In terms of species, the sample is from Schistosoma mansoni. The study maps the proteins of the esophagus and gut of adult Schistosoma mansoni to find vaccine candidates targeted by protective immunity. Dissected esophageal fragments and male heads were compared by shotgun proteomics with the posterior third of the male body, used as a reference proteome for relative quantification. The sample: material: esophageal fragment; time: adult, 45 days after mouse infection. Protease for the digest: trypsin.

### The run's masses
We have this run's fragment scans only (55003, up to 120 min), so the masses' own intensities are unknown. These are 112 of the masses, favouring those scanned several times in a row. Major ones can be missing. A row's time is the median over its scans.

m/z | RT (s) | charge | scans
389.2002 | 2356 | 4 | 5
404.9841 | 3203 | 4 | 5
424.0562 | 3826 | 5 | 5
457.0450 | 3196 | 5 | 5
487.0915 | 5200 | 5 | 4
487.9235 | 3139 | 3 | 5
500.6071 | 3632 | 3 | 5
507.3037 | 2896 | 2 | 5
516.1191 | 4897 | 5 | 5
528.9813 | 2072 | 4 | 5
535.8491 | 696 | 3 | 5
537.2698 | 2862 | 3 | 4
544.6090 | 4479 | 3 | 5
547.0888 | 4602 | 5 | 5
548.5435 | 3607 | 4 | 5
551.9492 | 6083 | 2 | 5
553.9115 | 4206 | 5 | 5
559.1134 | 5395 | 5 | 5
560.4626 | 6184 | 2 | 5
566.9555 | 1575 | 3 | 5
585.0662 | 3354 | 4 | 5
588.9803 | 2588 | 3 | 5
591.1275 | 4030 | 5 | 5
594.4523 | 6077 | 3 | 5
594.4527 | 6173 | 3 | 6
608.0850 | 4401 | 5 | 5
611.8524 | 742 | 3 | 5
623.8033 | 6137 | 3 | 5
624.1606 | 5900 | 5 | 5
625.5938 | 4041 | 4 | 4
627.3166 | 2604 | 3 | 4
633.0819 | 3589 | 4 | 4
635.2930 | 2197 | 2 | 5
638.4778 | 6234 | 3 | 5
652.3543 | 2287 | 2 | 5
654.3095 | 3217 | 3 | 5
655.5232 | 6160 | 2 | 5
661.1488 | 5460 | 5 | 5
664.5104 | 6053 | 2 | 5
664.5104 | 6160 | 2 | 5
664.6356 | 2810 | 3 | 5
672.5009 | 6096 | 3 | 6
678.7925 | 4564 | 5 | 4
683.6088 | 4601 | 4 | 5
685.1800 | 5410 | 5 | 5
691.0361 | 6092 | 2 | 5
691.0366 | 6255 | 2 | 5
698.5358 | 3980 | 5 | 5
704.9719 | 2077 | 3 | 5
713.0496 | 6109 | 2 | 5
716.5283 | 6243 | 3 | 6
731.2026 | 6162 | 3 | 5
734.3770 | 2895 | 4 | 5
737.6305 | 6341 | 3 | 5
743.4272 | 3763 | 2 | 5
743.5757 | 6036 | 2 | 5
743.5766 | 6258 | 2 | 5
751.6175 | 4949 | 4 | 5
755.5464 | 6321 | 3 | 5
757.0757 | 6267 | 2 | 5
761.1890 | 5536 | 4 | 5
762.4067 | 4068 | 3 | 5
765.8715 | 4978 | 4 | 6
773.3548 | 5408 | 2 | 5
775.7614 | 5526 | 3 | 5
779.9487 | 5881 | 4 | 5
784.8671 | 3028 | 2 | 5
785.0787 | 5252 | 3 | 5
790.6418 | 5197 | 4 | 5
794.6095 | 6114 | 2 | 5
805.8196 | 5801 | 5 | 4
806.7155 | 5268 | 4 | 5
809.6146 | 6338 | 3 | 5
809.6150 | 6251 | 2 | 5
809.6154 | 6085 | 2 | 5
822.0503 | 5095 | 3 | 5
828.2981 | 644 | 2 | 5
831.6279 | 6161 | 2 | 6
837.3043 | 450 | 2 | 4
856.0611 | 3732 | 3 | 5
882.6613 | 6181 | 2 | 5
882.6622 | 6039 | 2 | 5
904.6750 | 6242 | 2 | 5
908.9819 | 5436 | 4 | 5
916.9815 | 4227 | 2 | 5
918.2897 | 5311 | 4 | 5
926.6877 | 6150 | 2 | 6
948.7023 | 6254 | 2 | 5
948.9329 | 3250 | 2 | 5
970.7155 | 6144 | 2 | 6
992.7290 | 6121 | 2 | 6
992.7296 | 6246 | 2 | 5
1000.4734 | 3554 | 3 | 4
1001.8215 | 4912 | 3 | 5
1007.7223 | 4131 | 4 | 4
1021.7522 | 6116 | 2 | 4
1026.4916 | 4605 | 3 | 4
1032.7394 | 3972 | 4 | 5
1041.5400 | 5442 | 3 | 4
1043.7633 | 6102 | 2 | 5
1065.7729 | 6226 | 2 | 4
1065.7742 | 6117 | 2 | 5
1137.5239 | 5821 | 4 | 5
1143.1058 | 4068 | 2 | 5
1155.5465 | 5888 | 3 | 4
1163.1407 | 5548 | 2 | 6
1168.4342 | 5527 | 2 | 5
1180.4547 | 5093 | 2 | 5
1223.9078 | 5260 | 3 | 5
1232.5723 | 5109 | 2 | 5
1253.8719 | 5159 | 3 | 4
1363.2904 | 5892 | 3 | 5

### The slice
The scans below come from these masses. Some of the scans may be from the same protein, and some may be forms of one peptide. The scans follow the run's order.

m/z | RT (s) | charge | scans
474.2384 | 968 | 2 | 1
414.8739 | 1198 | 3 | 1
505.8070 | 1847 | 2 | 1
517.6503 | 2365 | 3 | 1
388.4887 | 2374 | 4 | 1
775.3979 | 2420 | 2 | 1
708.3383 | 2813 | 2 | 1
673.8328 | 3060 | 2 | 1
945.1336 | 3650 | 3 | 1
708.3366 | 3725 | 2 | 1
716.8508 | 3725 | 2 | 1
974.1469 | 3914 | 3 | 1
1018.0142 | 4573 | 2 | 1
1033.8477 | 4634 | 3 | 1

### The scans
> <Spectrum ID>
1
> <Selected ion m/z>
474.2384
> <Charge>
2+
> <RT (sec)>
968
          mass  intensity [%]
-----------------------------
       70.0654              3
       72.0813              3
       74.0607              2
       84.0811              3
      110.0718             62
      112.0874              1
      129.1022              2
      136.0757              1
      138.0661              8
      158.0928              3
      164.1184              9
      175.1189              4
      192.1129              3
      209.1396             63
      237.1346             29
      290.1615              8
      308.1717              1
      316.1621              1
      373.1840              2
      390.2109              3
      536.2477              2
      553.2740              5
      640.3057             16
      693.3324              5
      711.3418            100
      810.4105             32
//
Suggested sequence: HVASYGTGR
Reliability: 99%
Competing matches: none
From: Calcium-transporting ATPase (A0A5K4EN06)
Peaks accounted for: [(72.0813, "immonium V"), (74.0607, "immonium T"), (110.0718, "immonium H"), (112.0874, "immonium R-NH3"), (136.0757, "immonium Y"), (158.0928, "y1-NH3"), (175.1189, "y1"), (209.1396, "a2"), (237.1346, "b2"), (290.1615, "b3-H2O"), (308.1717, "b3"), (316.1621, "y3-NH3"), (373.1840, "y4-NH3"), (390.2109, "y4"), (536.2477, "y5-NH3"), (553.2740, "y5"), (640.3057, "y6"), (693.3324, "y7-H2O"), (711.3418, "y7"), (810.4105, "y8")]

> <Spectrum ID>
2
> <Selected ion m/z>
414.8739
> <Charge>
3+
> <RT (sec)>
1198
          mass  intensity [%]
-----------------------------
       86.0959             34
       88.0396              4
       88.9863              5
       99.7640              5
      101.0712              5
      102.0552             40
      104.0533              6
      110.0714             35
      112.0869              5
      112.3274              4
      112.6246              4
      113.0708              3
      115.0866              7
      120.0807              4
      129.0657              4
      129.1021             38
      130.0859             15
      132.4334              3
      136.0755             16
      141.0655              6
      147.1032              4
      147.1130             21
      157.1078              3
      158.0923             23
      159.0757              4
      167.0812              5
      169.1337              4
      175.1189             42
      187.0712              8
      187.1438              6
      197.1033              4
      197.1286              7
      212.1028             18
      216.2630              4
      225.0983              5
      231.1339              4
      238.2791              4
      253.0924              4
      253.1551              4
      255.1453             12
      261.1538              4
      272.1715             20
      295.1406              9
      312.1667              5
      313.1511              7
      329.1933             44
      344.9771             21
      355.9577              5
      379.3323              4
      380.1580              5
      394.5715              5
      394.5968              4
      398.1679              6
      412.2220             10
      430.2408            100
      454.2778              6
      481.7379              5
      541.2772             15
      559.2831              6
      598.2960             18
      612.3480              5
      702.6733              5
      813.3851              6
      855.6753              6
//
Suggested sequence: VPNTAGSGETGPR
Reliability: 99%
Competing matches: none
From: Calcium-transporting ATPase (A0A5K4EN06)
Peaks accounted for: [(101.0712, "AG-CO internal"), (102.0552, "immonium E"), (112.0869, "immonium R-NH3"), (129.0657, "AG internal"), (141.0655, "TG-H2O internal"), (157.1078, "y1-H2O"), (158.0923, "y1-NH3"), (159.0757, "TG internal"), (169.1337, "a2"), (175.1189, "y1"), (187.0712, "GE internal"), (197.1286, "b2"), (212.1028, "PN internal"), (255.1453, "y2-NH3"), (272.1715, "y2"), (295.1406, "PNT-H2O internal"), (312.1667, "y3-NH3"), (313.1511, "PNT internal"), (329.1933, "y3"), (412.2220, "b4"), (430.2408, "y4"), (541.2772, "y5-H2O"), (559.2831, "y5"), (598.2960, "y6-H2O")]

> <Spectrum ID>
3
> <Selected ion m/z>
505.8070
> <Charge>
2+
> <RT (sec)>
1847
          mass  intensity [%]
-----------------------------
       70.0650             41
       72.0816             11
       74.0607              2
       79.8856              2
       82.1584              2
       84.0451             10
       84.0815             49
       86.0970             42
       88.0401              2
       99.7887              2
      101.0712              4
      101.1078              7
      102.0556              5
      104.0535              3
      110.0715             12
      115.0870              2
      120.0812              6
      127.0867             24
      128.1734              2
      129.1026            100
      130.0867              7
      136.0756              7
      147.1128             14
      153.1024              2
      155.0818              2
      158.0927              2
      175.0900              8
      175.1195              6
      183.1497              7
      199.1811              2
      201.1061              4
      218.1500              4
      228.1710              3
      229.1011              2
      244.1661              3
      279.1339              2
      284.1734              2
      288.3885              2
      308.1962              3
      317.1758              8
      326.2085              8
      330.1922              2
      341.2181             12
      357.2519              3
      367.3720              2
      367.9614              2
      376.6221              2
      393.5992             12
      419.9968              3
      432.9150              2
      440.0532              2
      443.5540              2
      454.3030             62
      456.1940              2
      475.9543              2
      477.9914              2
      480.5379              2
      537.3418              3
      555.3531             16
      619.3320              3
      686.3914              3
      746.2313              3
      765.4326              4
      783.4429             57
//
Suggested sequence: KVPMTPPLK
Reliability: 99%
Competing matches: none
From: Calcium-transporting ATPase (A0A5K4EN06)
Peaks accounted for: [(70.0650, "immonium P"), (72.0816, "immonium V"), (74.0607, "immonium T"), (84.0815, "immonium K-NH3"), (86.0970, "immonium L/I"), (101.1078, "a1"), (104.0535, "immonium M"), (129.1026, "y1-H2O"), (130.0867, "y1-NH3"), (147.1128, "y1"), (201.1061, "PM-CO internal"), (228.1710, "b2"), (229.1011, "PM internal"), (308.1962, "b3-NH3"), (357.2519, "y3"), (454.3030, "y4"), (537.3418, "y5-H2O"), (555.3531, "y5"), (686.3914, "y6"), (765.4326, "y7-H2O"), (783.4429, "y7")]

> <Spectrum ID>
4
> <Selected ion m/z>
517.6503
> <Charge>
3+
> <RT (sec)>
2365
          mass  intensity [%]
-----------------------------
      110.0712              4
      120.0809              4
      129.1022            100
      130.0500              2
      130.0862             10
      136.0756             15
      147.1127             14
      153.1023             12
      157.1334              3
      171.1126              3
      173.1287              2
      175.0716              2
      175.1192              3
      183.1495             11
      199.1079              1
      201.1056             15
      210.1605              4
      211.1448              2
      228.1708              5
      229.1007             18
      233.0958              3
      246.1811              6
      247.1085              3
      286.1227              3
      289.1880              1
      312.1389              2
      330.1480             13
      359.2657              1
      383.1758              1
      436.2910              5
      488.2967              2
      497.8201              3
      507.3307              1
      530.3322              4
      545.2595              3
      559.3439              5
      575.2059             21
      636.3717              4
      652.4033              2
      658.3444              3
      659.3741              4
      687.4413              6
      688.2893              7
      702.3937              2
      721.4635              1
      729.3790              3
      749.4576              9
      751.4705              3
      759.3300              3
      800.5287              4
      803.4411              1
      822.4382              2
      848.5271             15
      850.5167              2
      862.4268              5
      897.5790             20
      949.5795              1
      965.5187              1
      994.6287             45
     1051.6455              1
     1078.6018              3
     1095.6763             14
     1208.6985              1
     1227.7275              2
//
Relative to scan 3, the neutral mass is about 540.33 Da heavier. Shared peaks include scan 3's b2 and y1. Moved by the same mass: that scan's y3 to 897.5790 (y8 here), y4 to 994.6287 (y9 here), y5 to 1095.6763 (y10 here).
Suggested sequence: KVPMTPPLKAEIVK
Reliability: 99%
Competing matches: none
From: Calcium-transporting ATPase (A0A5K4EN06)
Peaks accounted for: [(129.1022, "y1-H2O"), (130.0862, "y1-NH3"), (147.1127, "y1"), (210.1605, "b2-H2O"), (211.1448, "b2-NH3"), (228.1708, "b2"), (246.1811, "y2"), (312.1389, "PMT-H2O internal"), (330.1480, "PMT internal"), (359.2657, "y3"), (436.2910, "PPLK internal"), (497.8201, "y9^2"), (507.3307, "PPLKA internal"), (559.3439, "y5"), (636.3717, "PPLKAE internal"), (652.4033, "PLKAEI internal"), (687.4413, "y6"), (800.5287, "y7"), (897.5790, "y8"), (994.6287, "y9"), (1095.6763, "y10"), (1208.6985, "y11-H2O")]

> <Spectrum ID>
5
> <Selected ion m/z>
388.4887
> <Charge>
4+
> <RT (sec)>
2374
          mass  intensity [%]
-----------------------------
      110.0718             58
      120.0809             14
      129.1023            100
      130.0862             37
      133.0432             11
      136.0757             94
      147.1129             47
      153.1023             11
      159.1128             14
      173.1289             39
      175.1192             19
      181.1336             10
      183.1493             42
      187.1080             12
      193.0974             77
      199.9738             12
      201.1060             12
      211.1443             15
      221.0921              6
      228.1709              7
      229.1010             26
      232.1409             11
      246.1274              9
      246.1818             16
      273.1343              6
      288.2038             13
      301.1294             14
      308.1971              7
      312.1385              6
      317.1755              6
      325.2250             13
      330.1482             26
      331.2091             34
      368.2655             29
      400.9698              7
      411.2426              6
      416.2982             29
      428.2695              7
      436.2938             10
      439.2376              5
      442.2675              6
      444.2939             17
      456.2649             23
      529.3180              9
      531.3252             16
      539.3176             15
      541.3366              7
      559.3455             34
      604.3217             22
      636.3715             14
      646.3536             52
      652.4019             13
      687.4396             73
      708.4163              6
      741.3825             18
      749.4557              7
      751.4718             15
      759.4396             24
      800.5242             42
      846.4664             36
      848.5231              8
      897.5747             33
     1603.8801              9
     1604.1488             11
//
The same neutral mass as scan 4, at another charge and at about the same time. Recurring here: scan 4's b2, y1, y2, y5, y6, y7 and y8.
Suggested sequence: KVPMTPPLKAEIVK
Reliability: 99%
Competing matches: none
From: Calcium-transporting ATPase (A0A5K4EN06)
Peaks accounted for: [(129.1023, "y1-H2O"), (130.0862, "y1-NH3"), (147.1129, "y1"), (211.1443, "b2-NH3"), (228.1709, "b2"), (246.1818, "y2"), (308.1971, "b3-NH3"), (312.1385, "PMT-H2O internal"), (325.2250, "b3"), (330.1482, "PMT internal"), (428.2695, "a4"), (436.2938, "PPLK internal"), (439.2376, "b4-NH3"), (442.2675, "LKAE internal"), (456.2649, "b4"), (539.3176, "PLKAE internal"), (541.3366, "y5-H2O"), (559.3455, "y5"), (636.3715, "PPLKAE internal"), (652.4019, "PLKAEI internal"), (687.4396, "y6"), (800.5242, "y7"), (897.5747, "y8")]
Apparently also in the isolation window: KYHPTWHC[Carbamidomethyl]IVGR [z=4] - y1 175.1192, y2 232.1409, y3 331.2091, y4 444.2939, y5 604.3217, y6 741.3825

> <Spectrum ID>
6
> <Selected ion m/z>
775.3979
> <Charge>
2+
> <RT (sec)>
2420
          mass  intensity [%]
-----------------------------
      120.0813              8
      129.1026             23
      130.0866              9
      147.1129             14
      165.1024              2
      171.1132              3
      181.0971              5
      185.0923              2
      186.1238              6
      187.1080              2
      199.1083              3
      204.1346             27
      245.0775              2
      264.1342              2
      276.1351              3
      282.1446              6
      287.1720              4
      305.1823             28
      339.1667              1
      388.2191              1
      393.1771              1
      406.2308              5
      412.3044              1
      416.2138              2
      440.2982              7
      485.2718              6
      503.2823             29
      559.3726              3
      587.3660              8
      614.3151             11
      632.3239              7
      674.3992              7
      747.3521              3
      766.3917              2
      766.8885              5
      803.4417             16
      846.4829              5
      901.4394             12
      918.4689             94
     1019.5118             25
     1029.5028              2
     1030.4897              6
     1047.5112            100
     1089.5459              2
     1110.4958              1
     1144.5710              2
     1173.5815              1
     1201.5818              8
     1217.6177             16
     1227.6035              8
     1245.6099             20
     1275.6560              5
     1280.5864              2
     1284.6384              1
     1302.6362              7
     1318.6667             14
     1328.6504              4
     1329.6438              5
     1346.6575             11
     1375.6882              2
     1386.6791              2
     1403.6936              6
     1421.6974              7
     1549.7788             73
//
Suggested sequence: RIGIFSEDEPTTGK
Reliability: 99%
Competing matches: none
From: Calcium-transporting ATPase (A0A5K4EN06)
Peaks accounted for: [(120.0813, "immonium F"), (129.1026, "y1-H2O"), (130.0866, "y1-NH3"), (147.1129, "y1"), (171.1132, "IG internal"), (181.0971, "PT-H2O internal"), (186.1238, "y2-H2O"), (187.1080, "y2-NH3"), (199.1083, "PT internal"), (204.1346, "y2"), (245.0775, "ED internal"), (287.1720, "y3-H2O"), (305.1823, "y3"), (388.2191, "y4-H2O"), (406.2308, "y4"), (412.3044, "a4"), (440.2982, "b4"), (485.2718, "y5-H2O"), (503.2823, "y5"), (559.3726, "a5"), (587.3660, "b5"), (614.3151, "y6-H2O"), (632.3239, "y6"), (674.3992, "b6"), (747.3521, "y7"), (766.3917, "precursor-H2O^2"), (766.8885, "precursor-NH3^2"), (803.4417, "b7"), (901.4394, "b8-NH3"), (918.4689, "b8"), (1019.5118, "a9"), (1029.5028, "b9-H2O"), (1030.4897, "b9-NH3"), (1047.5112, "b9"), (1110.4958, "y10"), (1144.5710, "b10"), (1217.6177, "a11"), (1227.6035, "b11-H2O"), (1245.6099, "b11"), (1318.6667, "a12"), (1328.6504, "b12-H2O"), (1329.6438, "b12-NH3"), (1346.6575, "b12"), (1375.6882, "a13"), (1403.6936, "b13"), (1549.7788, "precursor")]

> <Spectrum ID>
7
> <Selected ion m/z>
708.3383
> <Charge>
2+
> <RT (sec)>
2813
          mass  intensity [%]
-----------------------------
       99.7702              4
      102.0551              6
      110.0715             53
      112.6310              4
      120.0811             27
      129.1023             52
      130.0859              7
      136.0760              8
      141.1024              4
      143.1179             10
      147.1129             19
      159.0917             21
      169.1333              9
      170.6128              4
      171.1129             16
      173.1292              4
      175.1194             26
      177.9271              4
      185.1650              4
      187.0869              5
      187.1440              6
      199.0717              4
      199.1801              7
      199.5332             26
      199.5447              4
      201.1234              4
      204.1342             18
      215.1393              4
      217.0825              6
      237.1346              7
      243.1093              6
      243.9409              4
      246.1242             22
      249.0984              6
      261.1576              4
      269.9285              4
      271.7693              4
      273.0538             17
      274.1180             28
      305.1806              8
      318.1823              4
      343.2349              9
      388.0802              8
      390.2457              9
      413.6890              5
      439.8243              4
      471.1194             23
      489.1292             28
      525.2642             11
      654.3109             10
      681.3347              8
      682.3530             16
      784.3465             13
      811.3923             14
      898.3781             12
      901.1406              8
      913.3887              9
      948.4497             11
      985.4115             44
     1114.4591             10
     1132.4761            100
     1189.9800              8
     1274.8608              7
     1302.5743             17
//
Compared with scan 6, this peptide measures about 134.12 Da lighter. Shared peaks include that scan's y1, y2 and y3. Shifted by that mass: that scan's b9 to 913.3887 (b8 here).
Suggested sequence: IGIFSEDEPTTGK, carrying a sodium ion in place of a proton (+21.982 Da) at an undetermined site
Reliability: 90%
Competing matches: none
From: Calcium-transporting ATPase (A0A5K4EN06)
Peaks accounted for: [(102.0551, "immonium E"), (120.0811, "immonium F"), (129.1023, "y1-H2O"), (130.0859, "y1-NH3"), (143.1179, "a2"), (147.1129, "y1"), (171.1129, "b2"), (204.1342, "y2"), (305.1806, "y3"), (318.1823, "GIF internal"), (654.3109, "y6"), (898.3781, "y8"), (913.3887, "b8"), (985.4115, "y9"), (1114.4591, "y10-H2O"), (1132.4761, "y10"), (1302.5743, "y12")]

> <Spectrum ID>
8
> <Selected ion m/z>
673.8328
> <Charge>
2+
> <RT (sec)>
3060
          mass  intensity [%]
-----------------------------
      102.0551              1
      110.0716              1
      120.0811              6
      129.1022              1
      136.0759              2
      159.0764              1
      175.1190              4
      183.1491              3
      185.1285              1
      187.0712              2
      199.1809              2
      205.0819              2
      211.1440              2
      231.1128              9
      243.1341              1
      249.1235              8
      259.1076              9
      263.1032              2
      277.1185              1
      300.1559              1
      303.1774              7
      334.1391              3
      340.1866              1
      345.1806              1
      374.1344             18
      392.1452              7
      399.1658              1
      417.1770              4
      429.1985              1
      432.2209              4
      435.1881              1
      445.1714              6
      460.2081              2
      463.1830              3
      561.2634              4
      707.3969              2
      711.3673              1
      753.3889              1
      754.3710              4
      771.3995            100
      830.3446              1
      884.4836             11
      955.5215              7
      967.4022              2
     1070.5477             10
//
Suggested sequence: EFDALPIEEQR
Reliability: 99%
Competing matches: none
From: Calcium-transporting ATPase (A0A5K4EN06)
Peaks accounted for: [(102.0551, "a1"), (120.0811, "immonium F"), (159.0764, "DA-CO internal"), (175.1190, "y1"), (183.1491, "LP-CO internal"), (185.1285, "AL internal"), (187.0712, "DA internal"), (211.1440, "LP internal"), (243.1341, "IE internal"), (249.1235, "a2"), (259.1076, "b2-H2O"), (263.1032, "FD internal"), (277.1185, "b2"), (300.1559, "DAL internal"), (303.1774, "y2"), (334.1391, "FDA internal"), (340.1866, "PIE internal"), (374.1344, "b3-H2O"), (392.1452, "b3"), (432.2209, "y3"), (435.1881, "a4"), (445.1714, "b4-H2O"), (463.1830, "b4"), (561.2634, "y4"), (753.3889, "y6-H2O"), (754.3710, "y6-NH3"), (771.3995, "y6"), (884.4836, "y7"), (955.5215, "y8"), (1070.5477, "y9")]

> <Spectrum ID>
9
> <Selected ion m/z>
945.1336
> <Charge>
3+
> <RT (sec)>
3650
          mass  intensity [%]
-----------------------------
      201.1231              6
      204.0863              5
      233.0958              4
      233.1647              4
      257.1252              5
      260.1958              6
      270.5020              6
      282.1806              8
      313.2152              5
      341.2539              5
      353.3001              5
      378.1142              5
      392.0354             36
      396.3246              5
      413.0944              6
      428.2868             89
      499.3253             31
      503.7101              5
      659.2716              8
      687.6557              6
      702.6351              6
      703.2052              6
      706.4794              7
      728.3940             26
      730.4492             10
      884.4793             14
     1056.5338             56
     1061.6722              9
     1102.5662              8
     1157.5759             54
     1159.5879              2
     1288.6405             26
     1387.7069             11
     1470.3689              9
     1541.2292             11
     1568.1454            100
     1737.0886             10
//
Suggested sequence: KIVEFLQEDGEVSAMTGDGVNDAPALK
Reliability: 99%
Competing matches: none
From: Calcium-transporting ATPase (A0A5K4EN06)
Peaks accounted for: [(233.0958, "MT internal"), (260.1958, "y2"), (282.1806, "PAL internal"), (341.2539, "b3"), (428.2868, "y4"), (499.3253, "y5"), (728.3940, "y7"), (730.4492, "b6"), (884.4793, "y9"), (1056.5338, "y11"), (1102.5662, "b9"), (1157.5759, "y12"), (1159.5879, "b10"), (1288.6405, "b11"), (1387.7069, "b12")]

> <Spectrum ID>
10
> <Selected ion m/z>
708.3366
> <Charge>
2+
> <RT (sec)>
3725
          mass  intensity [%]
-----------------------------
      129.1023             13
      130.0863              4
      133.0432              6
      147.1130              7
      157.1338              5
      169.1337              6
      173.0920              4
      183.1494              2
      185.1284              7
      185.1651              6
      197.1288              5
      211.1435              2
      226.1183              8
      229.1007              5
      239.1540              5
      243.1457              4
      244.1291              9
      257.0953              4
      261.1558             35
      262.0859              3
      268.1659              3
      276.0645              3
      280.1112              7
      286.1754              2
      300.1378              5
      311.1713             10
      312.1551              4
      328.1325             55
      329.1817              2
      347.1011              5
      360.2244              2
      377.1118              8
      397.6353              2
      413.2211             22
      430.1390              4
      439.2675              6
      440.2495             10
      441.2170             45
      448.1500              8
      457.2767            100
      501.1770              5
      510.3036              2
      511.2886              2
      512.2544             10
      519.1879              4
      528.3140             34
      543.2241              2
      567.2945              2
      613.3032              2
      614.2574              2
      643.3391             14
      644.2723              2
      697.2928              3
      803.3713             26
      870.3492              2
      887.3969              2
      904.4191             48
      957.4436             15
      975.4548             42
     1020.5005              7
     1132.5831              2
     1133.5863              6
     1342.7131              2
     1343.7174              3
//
Suggested sequence: C[Pyro-carbamidomethyl]LALATC[Carbamidomethyl]DAPVNK
Reliability: 75%
Competing matches: something unlisted (confidence 25%)
From: Calcium-transporting ATPase (A0A5K4EN06), if the peptide is right
Peaks accounted for: [(129.1023, "y1-H2O"), (130.0863, "y1-NH3"), (133.0432, "immonium C(cam)"), (147.1130, "y1"), (157.1338, "LA-CO internal"), (169.1337, "PV-CO internal"), (173.0920, "AT internal"), (185.1284, "LA internal"), (197.1288, "PV internal"), (229.1007, "a2"), (243.1457, "y2-H2O"), (244.1291, "y2-NH3"), (257.0953, "b2"), (261.1558, "y2"), (262.0859, "TC[Carbamidomethyl] internal"), (268.1659, "APV internal"), (276.0645, "C[Carbamidomethyl]D internal"), (286.1754, "LAT internal"), (300.1378, "a3"), (311.1713, "PVN internal"), (328.1325, "b3"), (347.1011, "C[Carbamidomethyl]DA internal"), (360.2244, "y3"), (377.1118, "TC[Carbamidomethyl]D internal"), (413.2211, "a4"), (439.2675, "y4-H2O"), (440.2495, "y4-NH3"), (441.2170, "b4"), (448.1500, "ATC[Carbamidomethyl]D internal"), (457.2767, "y4"), (511.2886, "y5-NH3"), (512.2544, "b5"), (528.3140, "y5"), (613.3032, "b6"), (643.3391, "y6"), (803.3713, "y7"), (870.3492, "b8-H2O"), (887.3969, "y8-NH3"), (904.4191, "y8"), (957.4436, "y9-H2O"), (975.4548, "y9")]

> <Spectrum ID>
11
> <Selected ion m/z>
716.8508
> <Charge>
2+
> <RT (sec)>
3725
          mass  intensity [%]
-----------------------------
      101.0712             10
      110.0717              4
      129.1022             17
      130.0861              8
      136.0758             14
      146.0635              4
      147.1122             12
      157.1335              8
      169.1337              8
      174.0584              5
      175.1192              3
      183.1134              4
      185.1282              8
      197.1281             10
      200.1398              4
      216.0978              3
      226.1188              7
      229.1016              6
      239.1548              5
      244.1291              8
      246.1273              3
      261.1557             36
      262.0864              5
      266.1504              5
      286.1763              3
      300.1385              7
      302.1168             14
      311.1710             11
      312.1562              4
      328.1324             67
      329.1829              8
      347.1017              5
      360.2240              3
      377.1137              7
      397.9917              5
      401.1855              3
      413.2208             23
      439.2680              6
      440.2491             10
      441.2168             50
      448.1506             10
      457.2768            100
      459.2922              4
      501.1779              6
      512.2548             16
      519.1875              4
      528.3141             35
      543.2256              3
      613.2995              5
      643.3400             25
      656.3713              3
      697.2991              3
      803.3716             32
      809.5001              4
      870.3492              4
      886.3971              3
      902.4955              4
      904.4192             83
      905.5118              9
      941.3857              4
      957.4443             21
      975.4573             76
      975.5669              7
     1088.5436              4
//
Suggested sequence: C[Carbamidomethyl]LALATC[Carbamidomethyl]DAPVNK
Reliability: 99%
Competing matches: none
From: Calcium-transporting ATPase (A0A5K4EN06)
Peaks accounted for: [(129.1022, "y1-H2O"), (130.0861, "y1-NH3"), (147.1122, "y1"), (157.1335, "LA-CO internal"), (169.1337, "PV-CO internal"), (185.1282, "LA internal"), (197.1281, "PV internal"), (244.1291, "y2-NH3"), (246.1273, "a2"), (261.1557, "y2"), (262.0864, "TC[Carbamidomethyl] internal"), (286.1763, "LAT internal"), (311.1710, "PVN internal"), (347.1017, "C[Carbamidomethyl]DA internal"), (360.2240, "y3"), (377.1137, "TC[Carbamidomethyl]D internal"), (439.2680, "y4-H2O"), (440.2491, "y4-NH3"), (448.1506, "ATC[Carbamidomethyl]D internal"), (457.2768, "y4"), (528.3141, "y5"), (643.3400, "y6"), (803.3716, "y7"), (904.4192, "y8"), (957.4443, "y9-H2O"), (975.4573, "y9"), (1088.5436, "y10")]

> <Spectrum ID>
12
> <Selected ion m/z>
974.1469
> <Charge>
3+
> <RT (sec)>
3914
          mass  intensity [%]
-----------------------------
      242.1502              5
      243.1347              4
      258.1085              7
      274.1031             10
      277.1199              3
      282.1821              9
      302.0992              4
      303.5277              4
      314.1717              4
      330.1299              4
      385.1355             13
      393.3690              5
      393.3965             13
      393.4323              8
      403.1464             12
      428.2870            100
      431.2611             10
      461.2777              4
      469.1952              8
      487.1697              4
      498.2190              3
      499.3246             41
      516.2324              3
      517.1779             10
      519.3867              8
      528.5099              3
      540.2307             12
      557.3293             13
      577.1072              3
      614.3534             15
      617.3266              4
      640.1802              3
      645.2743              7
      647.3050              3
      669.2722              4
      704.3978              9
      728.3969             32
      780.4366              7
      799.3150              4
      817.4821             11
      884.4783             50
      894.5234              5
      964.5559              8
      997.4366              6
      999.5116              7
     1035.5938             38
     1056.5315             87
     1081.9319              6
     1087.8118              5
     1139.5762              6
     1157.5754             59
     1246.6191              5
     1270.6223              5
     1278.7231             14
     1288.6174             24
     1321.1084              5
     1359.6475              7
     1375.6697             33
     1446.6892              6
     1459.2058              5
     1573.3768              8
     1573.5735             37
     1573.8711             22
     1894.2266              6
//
Compared with scan 9, the neutral mass is about 87.04 Da heavier. The peaks in common include that scan's y5, y7, y9, y11 and y12. Moved by the same mass: that scan's b3 to 428.2870 (b4 here), b6 to 817.4821 (b7 here), b10 to 1246.6191 (b11 here), b11 to 1375.6697 (b12 here).
Suggested sequence: SKIVEFLQEDGEVSAMTGDGVNDAPALK
Reliability: 99%
Competing matches: none
From: Calcium-transporting ATPase (A0A5K4EN06)
Peaks accounted for: [(242.1502, "LQ internal"), (258.1085, "QE internal"), (274.1031, "TGD internal"), (277.1199, "EF internal"), (282.1821, "PAL internal"), (302.0992, "EDG internal"), (428.2870, "b4"), (499.3246, "y5"), (557.3293, "b5"), (614.3534, "y6"), (704.3978, "b6"), (728.3969, "y7"), (817.4821, "b7"), (884.4783, "y9"), (999.5116, "y10"), (1056.5315, "y11"), (1139.5762, "y12-H2O"), (1157.5754, "y12"), (1246.6191, "b11"), (1270.6223, "y13-H2O"), (1288.6174, "y13"), (1359.6475, "y14"), (1375.6697, "b12"), (1446.6892, "y15")]

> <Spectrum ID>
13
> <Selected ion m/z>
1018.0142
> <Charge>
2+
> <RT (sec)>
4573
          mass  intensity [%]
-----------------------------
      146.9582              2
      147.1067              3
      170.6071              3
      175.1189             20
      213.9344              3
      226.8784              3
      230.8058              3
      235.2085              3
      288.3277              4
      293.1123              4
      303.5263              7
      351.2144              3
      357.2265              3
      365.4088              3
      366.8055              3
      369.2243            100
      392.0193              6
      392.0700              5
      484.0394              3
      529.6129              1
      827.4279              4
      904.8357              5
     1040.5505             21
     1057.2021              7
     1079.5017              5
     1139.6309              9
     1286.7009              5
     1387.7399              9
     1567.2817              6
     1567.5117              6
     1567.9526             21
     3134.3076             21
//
Suggested sequence: YEQNLTFVGVVGMLDPPR
Reliability: 90%
Competing matches: none
From: Calcium-transporting ATPase (A0A5K4EN06)
Peaks accounted for: [(175.1189, "y1"), (293.1123, "b2"), (351.2144, "y3-H2O"), (369.2243, "y3"), (1040.5505, "y10"), (1139.6309, "y11"), (1286.7009, "y12"), (1387.7399, "y13")]

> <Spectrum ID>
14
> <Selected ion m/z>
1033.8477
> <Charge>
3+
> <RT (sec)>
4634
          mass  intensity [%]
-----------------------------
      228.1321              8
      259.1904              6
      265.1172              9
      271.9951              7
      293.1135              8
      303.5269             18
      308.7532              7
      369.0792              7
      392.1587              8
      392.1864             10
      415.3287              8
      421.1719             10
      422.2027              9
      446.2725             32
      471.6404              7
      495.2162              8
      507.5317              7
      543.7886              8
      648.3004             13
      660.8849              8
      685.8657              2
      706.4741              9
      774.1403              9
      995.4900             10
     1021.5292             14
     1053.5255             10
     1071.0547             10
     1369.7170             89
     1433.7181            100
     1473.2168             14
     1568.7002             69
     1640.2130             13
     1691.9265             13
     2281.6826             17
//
Suggested sequence: YEQNLTFVGVVGMLDPPRM[Oxidation]EVFDSIAR
Reliability: 60%
Competing matches: something unlisted (confidence 40%)
From: Calcium-transporting ATPase (A0A5K4EN06), if the peptide is right
Peaks accounted for: [(265.1172, "a2"), (293.1135, "b2"), (421.1719, "b3"), (446.2725, "y4"), (648.3004, "b5"), (995.4900, "b8"), (1369.7170, "y12-CH4SO"), (1433.7181, "y12")]

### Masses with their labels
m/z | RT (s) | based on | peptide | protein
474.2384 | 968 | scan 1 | HVASYGTGR | Calcium-transporting ATPase (A0A5K4EN06)
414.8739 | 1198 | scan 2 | VPNTAGSGETGPR | Calcium-transporting ATPase (A0A5K4EN06)
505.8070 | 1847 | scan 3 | KVPMTPPLK | Calcium-transporting ATPase (A0A5K4EN06)
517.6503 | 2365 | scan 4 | KVPMTPPLKAEIVK | Calcium-transporting ATPase (A0A5K4EN06)
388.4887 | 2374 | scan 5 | KVPMTPPLKAEIVK | Calcium-transporting ATPase (A0A5K4EN06)
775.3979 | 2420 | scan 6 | RIGIFSEDEPTTGK | Calcium-transporting ATPase (A0A5K4EN06)
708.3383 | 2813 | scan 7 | IGIFSEDEPTTGK with a sodium ion in place of a proton (+21.982 Da); the site is not settled | Calcium-transporting ATPase (A0A5K4EN06)
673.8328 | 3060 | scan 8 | EFDALPIEEQR | Calcium-transporting ATPase (A0A5K4EN06)
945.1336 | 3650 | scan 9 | KIVEFLQEDGEVSAMTGDGVNDAPALK | Calcium-transporting ATPase (A0A5K4EN06)
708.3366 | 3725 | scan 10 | C[Pyro-carbamidomethyl]LALATC[Carbamidomethyl]DAPVNK (uncertain) | Calcium-transporting ATPase (A0A5K4EN06), if the peptide is right
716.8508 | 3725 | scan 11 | C[Carbamidomethyl]LALATC[Carbamidomethyl]DAPVNK | Calcium-transporting ATPase (A0A5K4EN06)
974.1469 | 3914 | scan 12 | SKIVEFLQEDGEVSAMTGDGVNDAPALK | Calcium-transporting ATPase (A0A5K4EN06)
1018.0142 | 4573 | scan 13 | YEQNLTFVGVVGMLDPPR | Calcium-transporting ATPase (A0A5K4EN06)
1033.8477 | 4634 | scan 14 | YEQNLTFVGVVGMLDPPRM[Oxidation]EVFDSIAR (uncertain) | Calcium-transporting ATPase (A0A5K4EN06), if the peptide is right

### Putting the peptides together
- Scans 1, 2, 3, 4, 5, 6, 7, 8, 9, 11, 12 and 13: 11 peptides of Calcium-transporting ATPase (A0A5K4EN06). These scans cover residues 508-520, 543-565, 570-582, 596-613, 647-660, 666-676 and 694-721 of its 1060 residues. Scans 10 and 14 may belong here too.